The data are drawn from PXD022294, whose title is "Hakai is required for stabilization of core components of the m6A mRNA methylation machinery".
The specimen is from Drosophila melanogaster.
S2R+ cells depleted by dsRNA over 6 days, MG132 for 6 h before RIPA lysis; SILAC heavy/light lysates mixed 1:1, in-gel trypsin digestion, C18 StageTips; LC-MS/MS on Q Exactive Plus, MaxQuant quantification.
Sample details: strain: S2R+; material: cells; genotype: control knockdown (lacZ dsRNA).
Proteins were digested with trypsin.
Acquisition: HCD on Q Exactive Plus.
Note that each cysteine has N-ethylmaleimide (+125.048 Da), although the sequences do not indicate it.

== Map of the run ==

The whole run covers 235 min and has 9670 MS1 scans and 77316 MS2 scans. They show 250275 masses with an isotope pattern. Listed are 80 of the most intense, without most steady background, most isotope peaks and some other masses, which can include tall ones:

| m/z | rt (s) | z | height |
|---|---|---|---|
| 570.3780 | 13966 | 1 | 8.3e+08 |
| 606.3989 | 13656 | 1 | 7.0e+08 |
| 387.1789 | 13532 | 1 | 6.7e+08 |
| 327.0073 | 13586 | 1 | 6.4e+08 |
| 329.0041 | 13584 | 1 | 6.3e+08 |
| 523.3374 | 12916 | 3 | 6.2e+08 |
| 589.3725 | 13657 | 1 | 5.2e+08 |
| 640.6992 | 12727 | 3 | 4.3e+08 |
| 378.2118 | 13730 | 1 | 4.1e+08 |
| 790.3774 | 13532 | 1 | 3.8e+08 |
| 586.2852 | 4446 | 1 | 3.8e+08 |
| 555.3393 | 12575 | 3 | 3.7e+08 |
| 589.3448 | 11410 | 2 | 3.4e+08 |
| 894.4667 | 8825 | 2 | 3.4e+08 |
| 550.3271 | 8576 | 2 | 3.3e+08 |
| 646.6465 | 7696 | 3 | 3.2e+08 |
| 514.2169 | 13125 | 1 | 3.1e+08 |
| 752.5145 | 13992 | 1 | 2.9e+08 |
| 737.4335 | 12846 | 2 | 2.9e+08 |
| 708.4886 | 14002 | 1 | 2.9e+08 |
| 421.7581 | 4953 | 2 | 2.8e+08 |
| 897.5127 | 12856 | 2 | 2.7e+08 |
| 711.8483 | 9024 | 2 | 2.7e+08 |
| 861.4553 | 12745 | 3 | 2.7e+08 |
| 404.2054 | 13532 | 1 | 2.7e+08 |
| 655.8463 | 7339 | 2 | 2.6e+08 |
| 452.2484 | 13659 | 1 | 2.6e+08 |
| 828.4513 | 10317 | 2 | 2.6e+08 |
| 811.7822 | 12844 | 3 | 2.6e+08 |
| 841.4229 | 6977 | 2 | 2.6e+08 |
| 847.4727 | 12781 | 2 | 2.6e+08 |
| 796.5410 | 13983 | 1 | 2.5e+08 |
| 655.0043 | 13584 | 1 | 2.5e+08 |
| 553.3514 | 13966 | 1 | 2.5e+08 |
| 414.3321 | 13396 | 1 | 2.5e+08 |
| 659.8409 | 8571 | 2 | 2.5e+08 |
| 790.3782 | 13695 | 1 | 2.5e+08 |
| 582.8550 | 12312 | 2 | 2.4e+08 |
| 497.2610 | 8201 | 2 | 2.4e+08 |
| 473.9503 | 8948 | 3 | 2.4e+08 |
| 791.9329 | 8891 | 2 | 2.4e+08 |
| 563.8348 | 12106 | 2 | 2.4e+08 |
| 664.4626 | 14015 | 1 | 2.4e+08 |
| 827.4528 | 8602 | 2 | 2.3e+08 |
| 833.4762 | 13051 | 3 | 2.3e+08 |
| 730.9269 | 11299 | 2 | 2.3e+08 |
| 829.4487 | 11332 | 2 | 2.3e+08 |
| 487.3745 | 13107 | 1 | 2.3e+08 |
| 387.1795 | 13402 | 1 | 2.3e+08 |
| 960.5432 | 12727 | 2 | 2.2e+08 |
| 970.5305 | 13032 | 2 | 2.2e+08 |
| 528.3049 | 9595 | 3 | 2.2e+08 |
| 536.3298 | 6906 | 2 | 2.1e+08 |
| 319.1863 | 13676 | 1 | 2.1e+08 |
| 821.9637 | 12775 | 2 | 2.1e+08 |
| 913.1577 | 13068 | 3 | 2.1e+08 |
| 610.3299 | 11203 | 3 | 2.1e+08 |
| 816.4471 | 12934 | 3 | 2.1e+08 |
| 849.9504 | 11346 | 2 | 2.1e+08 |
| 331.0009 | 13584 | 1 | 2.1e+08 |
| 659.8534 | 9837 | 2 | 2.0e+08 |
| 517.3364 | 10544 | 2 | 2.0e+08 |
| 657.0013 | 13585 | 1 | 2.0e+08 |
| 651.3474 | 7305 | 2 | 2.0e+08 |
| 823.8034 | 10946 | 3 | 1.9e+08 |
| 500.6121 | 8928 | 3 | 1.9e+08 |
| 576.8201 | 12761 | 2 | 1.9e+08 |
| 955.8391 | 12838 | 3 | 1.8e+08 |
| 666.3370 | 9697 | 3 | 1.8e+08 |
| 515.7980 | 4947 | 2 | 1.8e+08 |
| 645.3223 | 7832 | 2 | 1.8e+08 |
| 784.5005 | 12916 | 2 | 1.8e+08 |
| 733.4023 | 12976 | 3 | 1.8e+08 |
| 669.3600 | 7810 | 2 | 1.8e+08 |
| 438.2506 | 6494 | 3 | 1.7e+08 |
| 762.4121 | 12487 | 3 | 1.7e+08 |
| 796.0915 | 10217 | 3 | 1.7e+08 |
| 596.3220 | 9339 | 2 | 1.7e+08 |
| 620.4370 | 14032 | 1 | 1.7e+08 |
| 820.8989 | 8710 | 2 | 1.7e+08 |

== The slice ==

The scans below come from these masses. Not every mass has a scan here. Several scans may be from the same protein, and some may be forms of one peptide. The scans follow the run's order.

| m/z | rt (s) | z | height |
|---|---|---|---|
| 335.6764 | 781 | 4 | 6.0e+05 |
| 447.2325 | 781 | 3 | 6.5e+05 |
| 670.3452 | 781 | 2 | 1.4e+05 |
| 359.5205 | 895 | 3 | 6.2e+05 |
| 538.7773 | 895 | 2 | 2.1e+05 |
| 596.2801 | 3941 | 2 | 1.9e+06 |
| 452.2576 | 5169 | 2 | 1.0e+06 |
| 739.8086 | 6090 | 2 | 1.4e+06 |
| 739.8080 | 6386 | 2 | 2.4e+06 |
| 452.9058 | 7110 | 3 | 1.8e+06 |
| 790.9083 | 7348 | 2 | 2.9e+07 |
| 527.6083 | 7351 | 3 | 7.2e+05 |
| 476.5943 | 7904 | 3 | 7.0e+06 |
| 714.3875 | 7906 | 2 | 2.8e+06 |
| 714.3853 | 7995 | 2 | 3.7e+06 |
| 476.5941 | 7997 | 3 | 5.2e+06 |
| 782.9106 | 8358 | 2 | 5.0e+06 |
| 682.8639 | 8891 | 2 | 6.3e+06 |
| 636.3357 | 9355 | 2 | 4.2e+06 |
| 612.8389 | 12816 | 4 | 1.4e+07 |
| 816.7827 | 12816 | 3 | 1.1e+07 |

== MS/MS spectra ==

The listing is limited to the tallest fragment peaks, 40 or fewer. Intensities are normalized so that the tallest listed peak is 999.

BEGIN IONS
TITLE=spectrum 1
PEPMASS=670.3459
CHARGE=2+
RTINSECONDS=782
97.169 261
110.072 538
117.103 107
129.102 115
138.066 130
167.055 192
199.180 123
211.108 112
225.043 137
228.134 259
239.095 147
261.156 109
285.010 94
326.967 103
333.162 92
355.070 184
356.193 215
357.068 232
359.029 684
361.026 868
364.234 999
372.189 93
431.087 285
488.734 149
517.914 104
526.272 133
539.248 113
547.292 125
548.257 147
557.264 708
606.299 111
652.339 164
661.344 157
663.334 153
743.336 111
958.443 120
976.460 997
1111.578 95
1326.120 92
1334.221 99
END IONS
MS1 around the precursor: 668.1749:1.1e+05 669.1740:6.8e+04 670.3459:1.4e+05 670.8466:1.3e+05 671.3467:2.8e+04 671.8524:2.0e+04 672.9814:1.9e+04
Labelled peaks:
b3 364.234
y8 976.460
y9++ 557.264
imm H 110.072
precursor-H2O++ 661.344
y5 663.334
y8++ 488.734
y9-H2O++ 548.257
y4 526.272
a2 199.180
y8-H2O 958.443
y1-H2O 129.102
y2 261.156
y3-NH3 372.189
Putative IDs:
  LLHPTDHHQNK (confidence 99%)
Protein: Cytoplasmic FMR1-interacting protein (Cyfip, Q9VF87)

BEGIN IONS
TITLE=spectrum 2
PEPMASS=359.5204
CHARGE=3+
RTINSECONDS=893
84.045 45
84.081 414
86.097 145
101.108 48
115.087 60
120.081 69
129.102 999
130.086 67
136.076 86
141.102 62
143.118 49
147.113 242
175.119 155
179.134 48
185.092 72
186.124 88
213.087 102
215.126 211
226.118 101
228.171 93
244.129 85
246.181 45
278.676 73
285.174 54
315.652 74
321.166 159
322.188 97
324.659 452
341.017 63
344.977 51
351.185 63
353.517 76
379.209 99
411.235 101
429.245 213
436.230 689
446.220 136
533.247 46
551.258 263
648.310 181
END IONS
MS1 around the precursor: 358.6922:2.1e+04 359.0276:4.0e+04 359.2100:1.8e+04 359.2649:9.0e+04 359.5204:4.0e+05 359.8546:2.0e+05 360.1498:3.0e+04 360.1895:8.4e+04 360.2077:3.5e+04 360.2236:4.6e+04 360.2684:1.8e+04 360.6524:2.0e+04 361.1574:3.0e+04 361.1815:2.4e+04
Labelled peaks:
y4 436.230
y6++ 324.659
imm K-NH3 84.081
y5 551.258
b4 429.245
b4++ 215.126
y6 648.310
b6++ 321.166
y1 175.119
y8++ 446.220
internal DP 213.087
b4-H2O 411.235
y3 379.209
y2 322.188
b2 186.124
internal KD 244.129
precursor-H2O+++ 353.517
y6-H2O++ 315.652
internal DP-CO 185.092
imm F 120.081
imm K 101.108
y5-H2O 533.247
Putative IDs:
  GKKDPDGGFR (confidence 99%)
Protein: Cytoplasmic FMR1-interacting protein (Cyfip, Q9VF87)

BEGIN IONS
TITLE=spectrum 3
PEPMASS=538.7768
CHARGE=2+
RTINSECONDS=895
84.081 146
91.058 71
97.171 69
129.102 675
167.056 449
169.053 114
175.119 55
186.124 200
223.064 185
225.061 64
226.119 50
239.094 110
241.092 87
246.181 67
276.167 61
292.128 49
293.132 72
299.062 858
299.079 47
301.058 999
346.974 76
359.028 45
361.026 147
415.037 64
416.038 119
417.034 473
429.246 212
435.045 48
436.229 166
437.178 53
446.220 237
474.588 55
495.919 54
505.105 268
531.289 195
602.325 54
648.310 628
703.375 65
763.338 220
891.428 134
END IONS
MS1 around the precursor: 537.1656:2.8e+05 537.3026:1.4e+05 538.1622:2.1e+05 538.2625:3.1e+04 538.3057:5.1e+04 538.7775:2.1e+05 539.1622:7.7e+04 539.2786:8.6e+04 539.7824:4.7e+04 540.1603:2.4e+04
The same neutral mass as scan 2, at another charge and at about the same time. Shared peaks include that scan's b2, b4, y1, y4, y6 and y8++.
Labelled peaks:
y6 648.310
y8++ 446.220
y7 763.338
b4 429.246
b2 186.124
y4 436.229
imm K-NH3 84.081
y8 891.428
y1 175.119
Putative IDs:
  GKKDPDGGFR (confidence 99%)
Protein: Cytoplasmic FMR1-interacting protein (Cyfip, Q9VF87)

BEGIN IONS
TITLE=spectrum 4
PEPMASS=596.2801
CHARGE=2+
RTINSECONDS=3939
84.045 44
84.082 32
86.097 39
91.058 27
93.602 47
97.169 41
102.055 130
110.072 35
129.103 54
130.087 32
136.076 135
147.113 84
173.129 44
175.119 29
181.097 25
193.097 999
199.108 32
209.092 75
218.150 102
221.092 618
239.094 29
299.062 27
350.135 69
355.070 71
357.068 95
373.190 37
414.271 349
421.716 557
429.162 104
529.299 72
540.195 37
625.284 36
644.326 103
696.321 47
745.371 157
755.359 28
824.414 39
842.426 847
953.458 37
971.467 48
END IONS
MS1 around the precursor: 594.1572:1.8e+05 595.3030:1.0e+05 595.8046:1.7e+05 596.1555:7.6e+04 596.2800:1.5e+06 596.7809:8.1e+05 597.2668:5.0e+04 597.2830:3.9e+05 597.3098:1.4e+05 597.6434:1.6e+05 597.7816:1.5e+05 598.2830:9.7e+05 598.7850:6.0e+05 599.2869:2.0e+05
Labelled peaks:
a2 193.097
y8 842.426
b2 221.092
y8++ 421.716
y4 414.271
y7 745.371
imm Y 136.076
imm E 102.055
internal PTDD 429.162
y6 644.326
y2 218.150
y1 147.113
y5 529.299
b3 350.135
y1-H2O 129.103
y9 971.467
imm E-H2O 84.045
y8-H2O 824.414
y9-H2O 953.458
y7++ 373.190
internal PTDDPV 625.284
internal PT 199.108
y1-NH3 130.087
imm K-NH3 84.082
internal PT-H2O 181.097
Putative IDs:
  GYEPTDDPVAK (confidence 99%)
Protein: Cytoplasmic FMR1-interacting protein (Cyfip, Q9VF87)

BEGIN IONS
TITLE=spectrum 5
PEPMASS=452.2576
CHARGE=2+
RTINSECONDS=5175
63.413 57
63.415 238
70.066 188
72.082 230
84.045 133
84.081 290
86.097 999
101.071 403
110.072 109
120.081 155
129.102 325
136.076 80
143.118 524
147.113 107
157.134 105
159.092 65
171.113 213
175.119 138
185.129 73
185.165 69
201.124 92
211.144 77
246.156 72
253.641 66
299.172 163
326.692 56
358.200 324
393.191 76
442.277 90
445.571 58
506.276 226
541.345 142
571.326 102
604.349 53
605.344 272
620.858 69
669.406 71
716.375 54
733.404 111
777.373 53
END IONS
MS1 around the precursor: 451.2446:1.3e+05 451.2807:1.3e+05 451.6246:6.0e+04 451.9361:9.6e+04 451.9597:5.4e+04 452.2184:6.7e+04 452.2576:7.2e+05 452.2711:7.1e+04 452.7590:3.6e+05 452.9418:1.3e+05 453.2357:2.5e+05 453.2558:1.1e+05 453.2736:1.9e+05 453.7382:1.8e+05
Labelled peaks:
imm L/I 86.097
a2 143.118
imm Q 101.071
y5 605.344
imm V 72.082
y4 506.276
b2 171.113
b3 299.172
y5-CH4SO 541.345
y1 175.119
imm Q-NH3 84.045
y6 733.404
y4-CH4SO 442.277
y3 393.191
y2 246.156
y6-CH4SO 669.406
y4++ 253.641
y6-NH3 716.375
Putative IDs:
  GLQVLM(ox)AR (confidence 99%)
Protein: Cytoplasmic FMR1-interacting protein (Cyfip, Q9VF87)

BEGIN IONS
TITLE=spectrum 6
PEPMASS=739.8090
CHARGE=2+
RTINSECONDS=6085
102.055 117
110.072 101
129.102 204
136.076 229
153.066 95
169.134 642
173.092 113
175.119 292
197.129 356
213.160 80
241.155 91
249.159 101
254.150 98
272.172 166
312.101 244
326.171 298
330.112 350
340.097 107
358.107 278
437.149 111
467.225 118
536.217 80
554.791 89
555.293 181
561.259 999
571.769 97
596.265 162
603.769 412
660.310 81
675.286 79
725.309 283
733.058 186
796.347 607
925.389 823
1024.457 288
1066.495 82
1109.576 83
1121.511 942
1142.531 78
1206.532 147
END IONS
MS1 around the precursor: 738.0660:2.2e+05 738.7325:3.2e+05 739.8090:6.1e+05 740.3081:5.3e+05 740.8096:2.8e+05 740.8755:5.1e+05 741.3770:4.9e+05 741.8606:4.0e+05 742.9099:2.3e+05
Labelled peaks:
y9++ 561.259
y9 1121.511
y7 925.389
internal PV-CO 169.134
y6 796.347
internal PV 197.129
a2 330.112
internal PVE 326.171
y1 175.119
y8 1024.457
y5 725.309
b2 358.107
imm Y 136.076
y4 596.265
y3 467.225
a1 102.055
b3-H2O 437.149
b2-H2O 340.097
b4-H2O 536.217
y10++ 675.286
Putative IDs:
  ECPVEAEEYER (confidence 99%)
Protein: Cytoplasmic FMR1-interacting protein (Cyfip, Q9VF87)

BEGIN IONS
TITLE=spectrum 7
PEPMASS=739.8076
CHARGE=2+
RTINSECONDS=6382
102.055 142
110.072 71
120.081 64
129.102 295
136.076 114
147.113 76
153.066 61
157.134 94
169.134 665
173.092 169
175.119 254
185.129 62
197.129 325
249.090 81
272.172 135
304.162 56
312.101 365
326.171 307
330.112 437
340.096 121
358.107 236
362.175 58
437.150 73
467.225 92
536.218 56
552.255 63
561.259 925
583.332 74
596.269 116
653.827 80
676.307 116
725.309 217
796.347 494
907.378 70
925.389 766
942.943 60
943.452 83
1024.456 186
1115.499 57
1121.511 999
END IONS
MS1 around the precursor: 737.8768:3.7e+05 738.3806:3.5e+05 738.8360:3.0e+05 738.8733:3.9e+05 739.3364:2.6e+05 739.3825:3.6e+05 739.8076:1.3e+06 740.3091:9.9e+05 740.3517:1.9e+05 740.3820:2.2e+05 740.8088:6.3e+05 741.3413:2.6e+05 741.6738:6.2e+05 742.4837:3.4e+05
The same precursor as scan 6, but 5 min later. Recurring here: that scan's y3, y4, y5, y6, y7, y8, y9 and y9++.
Labelled peaks:
y9 1121.511
y9++ 561.259
y7 925.389
internal PV-CO 169.134
y6 796.347
a2 330.112
internal PV 197.129
internal PVE 326.171
y1 175.119
b2 358.107
y5 725.309
y8 1024.456
a1 102.055
b2-H2O 340.096
y4 596.269
imm Y 136.076
y3 467.225
b3-H2O 437.150
y7-H2O 907.378
y9-H2O++ 552.255
y2 304.162
b4-H2O 536.218
Putative IDs:
  ECPVEAEEYER (confidence 99%)
Protein: Cytoplasmic FMR1-interacting protein (Cyfip, Q9VF87)

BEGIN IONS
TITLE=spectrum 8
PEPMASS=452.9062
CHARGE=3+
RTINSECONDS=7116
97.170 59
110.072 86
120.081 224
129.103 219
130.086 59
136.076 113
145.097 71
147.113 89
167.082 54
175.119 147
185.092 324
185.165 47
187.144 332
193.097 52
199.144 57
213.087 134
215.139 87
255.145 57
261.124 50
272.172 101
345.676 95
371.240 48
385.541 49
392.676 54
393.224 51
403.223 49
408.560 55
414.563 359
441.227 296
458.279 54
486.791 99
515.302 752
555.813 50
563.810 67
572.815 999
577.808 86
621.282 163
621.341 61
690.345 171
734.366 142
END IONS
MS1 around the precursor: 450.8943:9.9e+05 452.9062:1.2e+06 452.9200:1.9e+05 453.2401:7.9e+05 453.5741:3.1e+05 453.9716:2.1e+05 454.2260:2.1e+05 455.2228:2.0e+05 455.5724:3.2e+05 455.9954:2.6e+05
Labelled peaks:
y10++ 572.815
y9++ 515.302
y11+++ 414.563
a2 185.092
imm F 120.081
y1 175.119
b2 213.087
y2 272.172
y8++ 486.791
y10-H2O++ 563.810
y11++ 621.341
y2-NH3 255.145
y7++ 458.279
y3 371.240
Putative IDs:
  DPDGGFRIQVPR (confidence 99%)
Protein: Cytoplasmic FMR1-interacting protein (Cyfip, Q9VF87)

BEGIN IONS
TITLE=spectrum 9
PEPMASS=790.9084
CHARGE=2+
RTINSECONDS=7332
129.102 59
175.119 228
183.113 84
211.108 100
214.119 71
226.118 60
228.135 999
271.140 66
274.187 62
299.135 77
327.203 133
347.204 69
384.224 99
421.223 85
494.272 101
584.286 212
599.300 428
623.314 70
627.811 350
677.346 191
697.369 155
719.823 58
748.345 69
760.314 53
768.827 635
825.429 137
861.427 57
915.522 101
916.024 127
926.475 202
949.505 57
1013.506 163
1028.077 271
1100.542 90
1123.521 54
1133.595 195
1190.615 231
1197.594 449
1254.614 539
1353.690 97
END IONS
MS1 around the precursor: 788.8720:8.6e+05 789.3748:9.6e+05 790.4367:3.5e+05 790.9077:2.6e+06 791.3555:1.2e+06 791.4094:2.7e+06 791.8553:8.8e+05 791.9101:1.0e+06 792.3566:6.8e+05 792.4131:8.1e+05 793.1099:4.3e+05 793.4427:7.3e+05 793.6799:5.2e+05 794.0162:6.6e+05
Labelled peaks:
b2 228.135
y11 1254.614
y10 1197.594
y10++ 599.300
y11++ 627.811
y11-CH4SO 1190.615
y1 175.119
y4 584.286
y7 926.475
y10-CH4SO 1133.595
y12++ 677.346
y8 1013.506
y5 697.369
y6 825.429
b3 327.203
b2-NH3 211.108
b4 384.224
y12 1353.690
y9 1100.542
y3 421.223
internal NV 214.119
internal NVG 271.140
y2 274.187
y8-CH4SO 949.505
Putative IDs:
  LNVGPSSTQLYM(ox)VR (confidence 99%)
Protein: Cytoplasmic FMR1-interacting protein (Cyfip, Q9VF87)

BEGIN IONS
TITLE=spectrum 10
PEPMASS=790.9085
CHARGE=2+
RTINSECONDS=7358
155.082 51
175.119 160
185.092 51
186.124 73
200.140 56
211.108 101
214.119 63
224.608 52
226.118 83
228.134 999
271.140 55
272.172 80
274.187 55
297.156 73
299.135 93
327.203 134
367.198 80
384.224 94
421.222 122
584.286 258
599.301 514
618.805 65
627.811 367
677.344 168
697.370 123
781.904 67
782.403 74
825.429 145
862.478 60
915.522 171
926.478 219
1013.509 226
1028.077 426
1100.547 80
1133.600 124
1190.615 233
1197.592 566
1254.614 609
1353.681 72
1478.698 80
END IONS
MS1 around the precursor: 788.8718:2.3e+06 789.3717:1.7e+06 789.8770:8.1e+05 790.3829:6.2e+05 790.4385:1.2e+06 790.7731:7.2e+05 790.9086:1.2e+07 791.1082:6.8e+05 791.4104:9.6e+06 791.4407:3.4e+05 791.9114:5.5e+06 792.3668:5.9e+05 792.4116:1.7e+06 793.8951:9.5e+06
The same precursor as scan 9 and at about the same time. Shared peaks include that scan's y8, y9, y10, y10++, y11, y11++, y12 and y12++.
Labelled peaks:
b2 228.134
y11 1254.614
y10 1197.592
y10++ 599.301
y11++ 627.811
y4 584.286
y11-CH4SO 1190.615
y8 1013.509
y7 926.478
y12++ 677.344
y1 175.119
y6 825.429
b3 327.203
y10-CH4SO 1133.600
y5 697.370
y3 421.222
b2-NH3 211.108
b4 384.224
b4-NH3 367.198
y9 1100.547
precursor-NH3++ 782.403
internal NV-CO 186.124
y12 1353.681
precursor-H2O++ 781.904
y11-H2O++ 618.805
internal NV 214.119
y7-CH4SO 862.478
a2 200.140
internal NVG 271.140
y2 274.187
internal GP 155.082
internal PS 185.092
Putative IDs:
  LNVGPSSTQLYM(ox)VR (confidence 99%)
Protein: Cytoplasmic FMR1-interacting protein (Cyfip, Q9VF87)

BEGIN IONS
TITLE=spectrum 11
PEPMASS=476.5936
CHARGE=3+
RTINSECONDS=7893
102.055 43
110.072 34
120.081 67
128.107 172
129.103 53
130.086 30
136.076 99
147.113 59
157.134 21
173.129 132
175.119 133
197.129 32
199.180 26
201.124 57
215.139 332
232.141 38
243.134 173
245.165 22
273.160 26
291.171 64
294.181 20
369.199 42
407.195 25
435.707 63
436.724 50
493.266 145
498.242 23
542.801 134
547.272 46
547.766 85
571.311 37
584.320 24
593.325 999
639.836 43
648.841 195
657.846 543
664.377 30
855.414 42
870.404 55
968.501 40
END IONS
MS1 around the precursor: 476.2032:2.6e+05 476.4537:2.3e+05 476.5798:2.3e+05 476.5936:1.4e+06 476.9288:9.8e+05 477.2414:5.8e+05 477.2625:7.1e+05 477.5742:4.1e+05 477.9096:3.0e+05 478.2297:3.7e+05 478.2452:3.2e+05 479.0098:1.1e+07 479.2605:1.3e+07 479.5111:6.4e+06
Labelled peaks:
y9++ 593.325
y10++ 657.846
a2 215.139
y10-H2O++ 648.841
b2 243.134
y7++ 493.266
y8++ 542.801
y1 175.119
internal TV-CO 173.129
internal TV 201.124
y6++ 436.724
imm E 102.055
y6-NH3 855.414
y7-NH3 968.501
y9-H2O++ 584.320
Putative IDs:
  IETVLCEAIRR (confidence 99%)
Protein: Cytoplasmic FMR1-interacting protein (Cyfip, Q9VF87)

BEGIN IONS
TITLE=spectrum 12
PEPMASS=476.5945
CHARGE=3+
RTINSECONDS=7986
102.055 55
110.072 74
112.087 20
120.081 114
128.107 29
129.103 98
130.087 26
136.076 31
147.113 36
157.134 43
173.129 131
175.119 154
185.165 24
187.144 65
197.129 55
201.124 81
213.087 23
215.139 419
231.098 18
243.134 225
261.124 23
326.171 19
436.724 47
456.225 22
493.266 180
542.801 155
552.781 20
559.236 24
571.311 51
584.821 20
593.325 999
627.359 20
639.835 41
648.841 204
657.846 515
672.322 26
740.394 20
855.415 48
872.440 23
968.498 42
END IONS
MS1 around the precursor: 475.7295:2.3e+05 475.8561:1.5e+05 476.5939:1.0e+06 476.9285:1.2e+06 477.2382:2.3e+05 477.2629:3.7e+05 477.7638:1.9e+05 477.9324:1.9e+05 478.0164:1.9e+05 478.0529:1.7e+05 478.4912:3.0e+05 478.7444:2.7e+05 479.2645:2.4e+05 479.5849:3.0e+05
The same precursor as scan 11, but 2 min later. The peaks in common include scan 11's b2, y1, y6++, y7++, y8++, y9++ and y10++.
Labelled peaks:
y9++ 593.325
y10++ 657.846
a2 215.139
b2 243.134
y10-H2O++ 648.841
y7++ 493.266
y8++ 542.801
y1 175.119
internal TV-CO 173.129
internal TV 201.124
imm E 102.055
y6-NH3 855.415
y6++ 436.724
y7-NH3 968.498
internal ET-H2O 213.087
y6 872.440
y5-NH3 627.359
imm R-NH3 112.087
b3-H2O 326.171
internal ET 231.098
Putative IDs:
  IETVLCEAIRR (confidence 99%)
Protein: Cytoplasmic FMR1-interacting protein (Cyfip, Q9VF87)

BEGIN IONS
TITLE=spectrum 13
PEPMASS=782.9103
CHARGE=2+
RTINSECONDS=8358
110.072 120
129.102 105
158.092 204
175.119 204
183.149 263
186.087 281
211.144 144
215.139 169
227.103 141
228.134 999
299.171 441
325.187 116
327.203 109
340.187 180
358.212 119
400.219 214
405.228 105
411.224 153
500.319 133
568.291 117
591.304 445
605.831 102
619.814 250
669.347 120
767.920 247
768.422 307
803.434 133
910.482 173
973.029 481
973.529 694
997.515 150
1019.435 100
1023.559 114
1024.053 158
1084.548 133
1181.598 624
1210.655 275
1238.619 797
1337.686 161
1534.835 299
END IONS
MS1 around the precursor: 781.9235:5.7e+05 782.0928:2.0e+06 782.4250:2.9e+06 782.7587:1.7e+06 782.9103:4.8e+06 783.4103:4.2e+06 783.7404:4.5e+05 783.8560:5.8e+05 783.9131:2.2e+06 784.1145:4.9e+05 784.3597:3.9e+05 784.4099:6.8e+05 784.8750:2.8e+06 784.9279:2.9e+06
Relative to scan 9, the neutral mass is about 16.00 Da lighter. The peaks in common include scan 9's b2, b3 and y1. Shifted by that mass: that scan's y3 to 405.228, y4 to 568.291, y7 to 910.482, y9 to 1084.548, y10 to 1181.598.
Labelled peaks:
b2 228.134
y11 1238.619
y10 1181.598
y10++ 591.304
y11++ 619.814
y1 175.119
y1-NH3 158.092
y7 910.482
y12 1337.686
y9 1084.548
y12++ 669.347
y4 568.291
b3 327.203
y3 405.228
Putative IDs:
  LNVGPSSTQLYMVR (confidence 99%)
Protein: Cytoplasmic FMR1-interacting protein (Cyfip, Q9VF87)
Likely co-fragmented peptide: NALTPELAPINPQSADNVRPVK (3+), giving b2 186.087, b3 299.171, b4 400.219, y11 1210.655, y14 1534.835

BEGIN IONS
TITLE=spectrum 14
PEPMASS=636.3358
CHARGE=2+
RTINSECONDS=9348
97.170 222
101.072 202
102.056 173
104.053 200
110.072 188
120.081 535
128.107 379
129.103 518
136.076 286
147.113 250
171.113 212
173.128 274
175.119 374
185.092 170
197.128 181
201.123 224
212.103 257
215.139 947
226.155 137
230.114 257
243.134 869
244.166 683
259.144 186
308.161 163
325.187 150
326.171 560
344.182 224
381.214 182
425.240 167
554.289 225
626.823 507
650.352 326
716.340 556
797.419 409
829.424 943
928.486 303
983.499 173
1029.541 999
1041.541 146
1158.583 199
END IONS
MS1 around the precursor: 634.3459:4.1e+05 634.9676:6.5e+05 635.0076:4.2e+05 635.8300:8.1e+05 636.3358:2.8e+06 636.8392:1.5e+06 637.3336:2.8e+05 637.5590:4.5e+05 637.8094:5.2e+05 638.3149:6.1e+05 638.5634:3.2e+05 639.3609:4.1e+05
Relative to scan 12, the neutral mass is about 156.10 Da lighter. Recurring here: that scan's b2 and y1. Moved by the same mass: that scan's y6 to 716.340 (y5 here).
Labelled peaks:
y8 1029.541
a2 215.139
y6 829.424
b2 243.134
b3-H2O 326.171
y5 716.340
y1 175.119
y7 928.486
internal TV-CO 173.128
internal TV 201.123
b3 344.182
y9 1158.583
imm E 102.056
b4-H2O 425.240
Putative IDs:
  IETVLCEAIR (confidence 99%)
Protein: Cytoplasmic FMR1-interacting protein (Cyfip, Q9VF87)

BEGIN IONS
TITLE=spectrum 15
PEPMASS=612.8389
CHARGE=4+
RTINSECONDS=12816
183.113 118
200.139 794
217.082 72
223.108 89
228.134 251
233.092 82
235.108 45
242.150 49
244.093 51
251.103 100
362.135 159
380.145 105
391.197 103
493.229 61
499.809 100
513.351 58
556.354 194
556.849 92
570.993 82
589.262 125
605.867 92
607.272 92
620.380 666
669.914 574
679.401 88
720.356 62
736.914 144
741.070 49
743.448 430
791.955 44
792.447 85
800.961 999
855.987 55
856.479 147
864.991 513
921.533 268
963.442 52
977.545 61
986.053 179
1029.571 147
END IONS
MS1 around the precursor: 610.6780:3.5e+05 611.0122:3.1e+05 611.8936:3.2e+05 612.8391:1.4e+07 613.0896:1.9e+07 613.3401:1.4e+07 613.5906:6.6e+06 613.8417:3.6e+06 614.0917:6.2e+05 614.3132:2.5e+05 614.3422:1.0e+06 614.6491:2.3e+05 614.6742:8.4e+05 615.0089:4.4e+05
Labelled peaks:
y13++ 800.961
a2 200.139
y10++ 620.380
y11++ 669.914
y14++ 864.991
y12++ 743.448
y15++ 921.533
b2 228.134
y9++ 556.354
y16++ 986.053
internal YSE-H2O 362.135
y17++ 1029.571
y14-NH3++ 856.479
b5-H2O 589.262
internal YSE 380.145
b3 391.197
y8++ 499.809
internal YS 251.103
b5 607.272
internal YS-CO 223.108
y13-NH3++ 792.447
internal YS-H2O 233.092
internal SE 217.082
b6 720.356
y16-NH3++ 977.545
internal IYSE 493.229
y4 513.351
y14-H2O++ 855.987
b8 963.442
internal QD 244.093
internal LQ 242.150
y18+++ 741.070
y13-H2O++ 791.955
Putative IDs:
  NIYSELQDFVQLSLREPLRK (confidence 99%)
Protein: Cytoplasmic FMR1-interacting protein (Cyfip, Q9VF87)

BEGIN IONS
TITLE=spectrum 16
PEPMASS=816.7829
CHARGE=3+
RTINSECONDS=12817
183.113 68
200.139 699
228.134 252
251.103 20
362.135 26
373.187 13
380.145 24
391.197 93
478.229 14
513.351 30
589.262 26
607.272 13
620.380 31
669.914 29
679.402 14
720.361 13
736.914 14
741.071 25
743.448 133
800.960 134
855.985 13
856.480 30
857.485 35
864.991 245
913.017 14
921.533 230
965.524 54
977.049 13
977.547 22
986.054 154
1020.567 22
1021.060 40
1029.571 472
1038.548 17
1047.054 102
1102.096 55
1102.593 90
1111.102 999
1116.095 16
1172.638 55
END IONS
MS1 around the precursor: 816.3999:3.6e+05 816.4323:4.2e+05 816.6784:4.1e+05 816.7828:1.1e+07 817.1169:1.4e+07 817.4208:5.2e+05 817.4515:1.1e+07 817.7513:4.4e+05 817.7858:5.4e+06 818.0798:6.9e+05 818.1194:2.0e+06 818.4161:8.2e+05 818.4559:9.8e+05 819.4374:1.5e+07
The same neutral mass as scan 15, at another charge and at about the same time. The peaks in common include scan 15's y11++, y12++, y13++, y14++, y15++, y16++, y17++ and y18+++.
Labelled peaks:
y18++ 1111.102
a2 200.139
y17++ 1029.571
b2 228.134
y14++ 864.991
y15++ 921.533
y16++ 986.054
y13++ 800.960
y12++ 743.448
b3 391.197
y18-NH3++ 1102.593
y18-H2O++ 1102.096
y17-NH3++ 1021.060
y10++ 620.380
y4 513.351
y14-NH3++ 856.480
y11++ 669.914
internal YSE-H2O 362.135
b5-H2O 589.262
y18+++ 741.071
internal YSE 380.145
y16-NH3++ 977.547
y17-H2O++ 1020.567
internal YS 251.103
b4 478.229
y15-NH3++ 913.017
b3-H2O 373.187
y16-H2O++ 977.049
b5 607.272
b6 720.361
y14-H2O++ 855.985
Putative IDs:
  NIYSELQDFVQLSLREPLRK (confidence 99%)
Protein: Cytoplasmic FMR1-interacting protein (Cyfip, Q9VF87)

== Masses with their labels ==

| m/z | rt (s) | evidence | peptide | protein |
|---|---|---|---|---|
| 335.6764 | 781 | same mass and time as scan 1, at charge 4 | LLHPTDHHQNK | Cyfip |
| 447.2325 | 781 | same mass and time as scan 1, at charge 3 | LLHPTDHHQNK | Cyfip |
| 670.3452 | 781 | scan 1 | LLHPTDHHQNK | Cyfip |
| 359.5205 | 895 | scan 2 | GKKDPDGGFR | Cyfip |
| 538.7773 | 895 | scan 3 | GKKDPDGGFR | Cyfip |
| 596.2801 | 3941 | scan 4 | GYEPTDDPVAK | Cyfip |
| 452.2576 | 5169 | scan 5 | GLQVLM(ox)AR | Cyfip |
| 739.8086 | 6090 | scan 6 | ECPVEAEEYER | Cyfip |
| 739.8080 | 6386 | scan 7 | ECPVEAEEYER | Cyfip |
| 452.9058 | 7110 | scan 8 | DPDGGFRIQVPR | Cyfip |
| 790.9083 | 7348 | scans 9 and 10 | LNVGPSSTQLYM(ox)VR | Cyfip |
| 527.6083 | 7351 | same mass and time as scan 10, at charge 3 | LNVGPSSTQLYM(ox)VR | Cyfip |
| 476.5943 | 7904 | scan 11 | IETVLCEAIRR | Cyfip |
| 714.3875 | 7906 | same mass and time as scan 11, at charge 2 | IETVLCEAIRR | Cyfip |
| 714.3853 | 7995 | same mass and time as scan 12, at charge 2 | IETVLCEAIRR | Cyfip |
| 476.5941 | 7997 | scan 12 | IETVLCEAIRR | Cyfip |
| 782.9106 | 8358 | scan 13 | LNVGPSSTQLYMVR | Cyfip |
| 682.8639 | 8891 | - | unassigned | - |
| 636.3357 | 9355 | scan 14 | IETVLCEAIR | Cyfip |
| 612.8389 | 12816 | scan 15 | NIYSELQDFVQLSLREPLRK | Cyfip |
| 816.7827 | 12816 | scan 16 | NIYSELQDFVQLSLREPLRK | Cyfip |

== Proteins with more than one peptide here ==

- Scans 1, 2, 3, 4, 5, 6, 7, 8, 9, 10, 11, 12, 13, 14, 15 and 16: 10 peptides of Cytoplasmic FMR1-interacting protein (Cyfip, Q9VF87). These scans cover residues 411-432, 455-493 and 519-558 of its 1291 residues.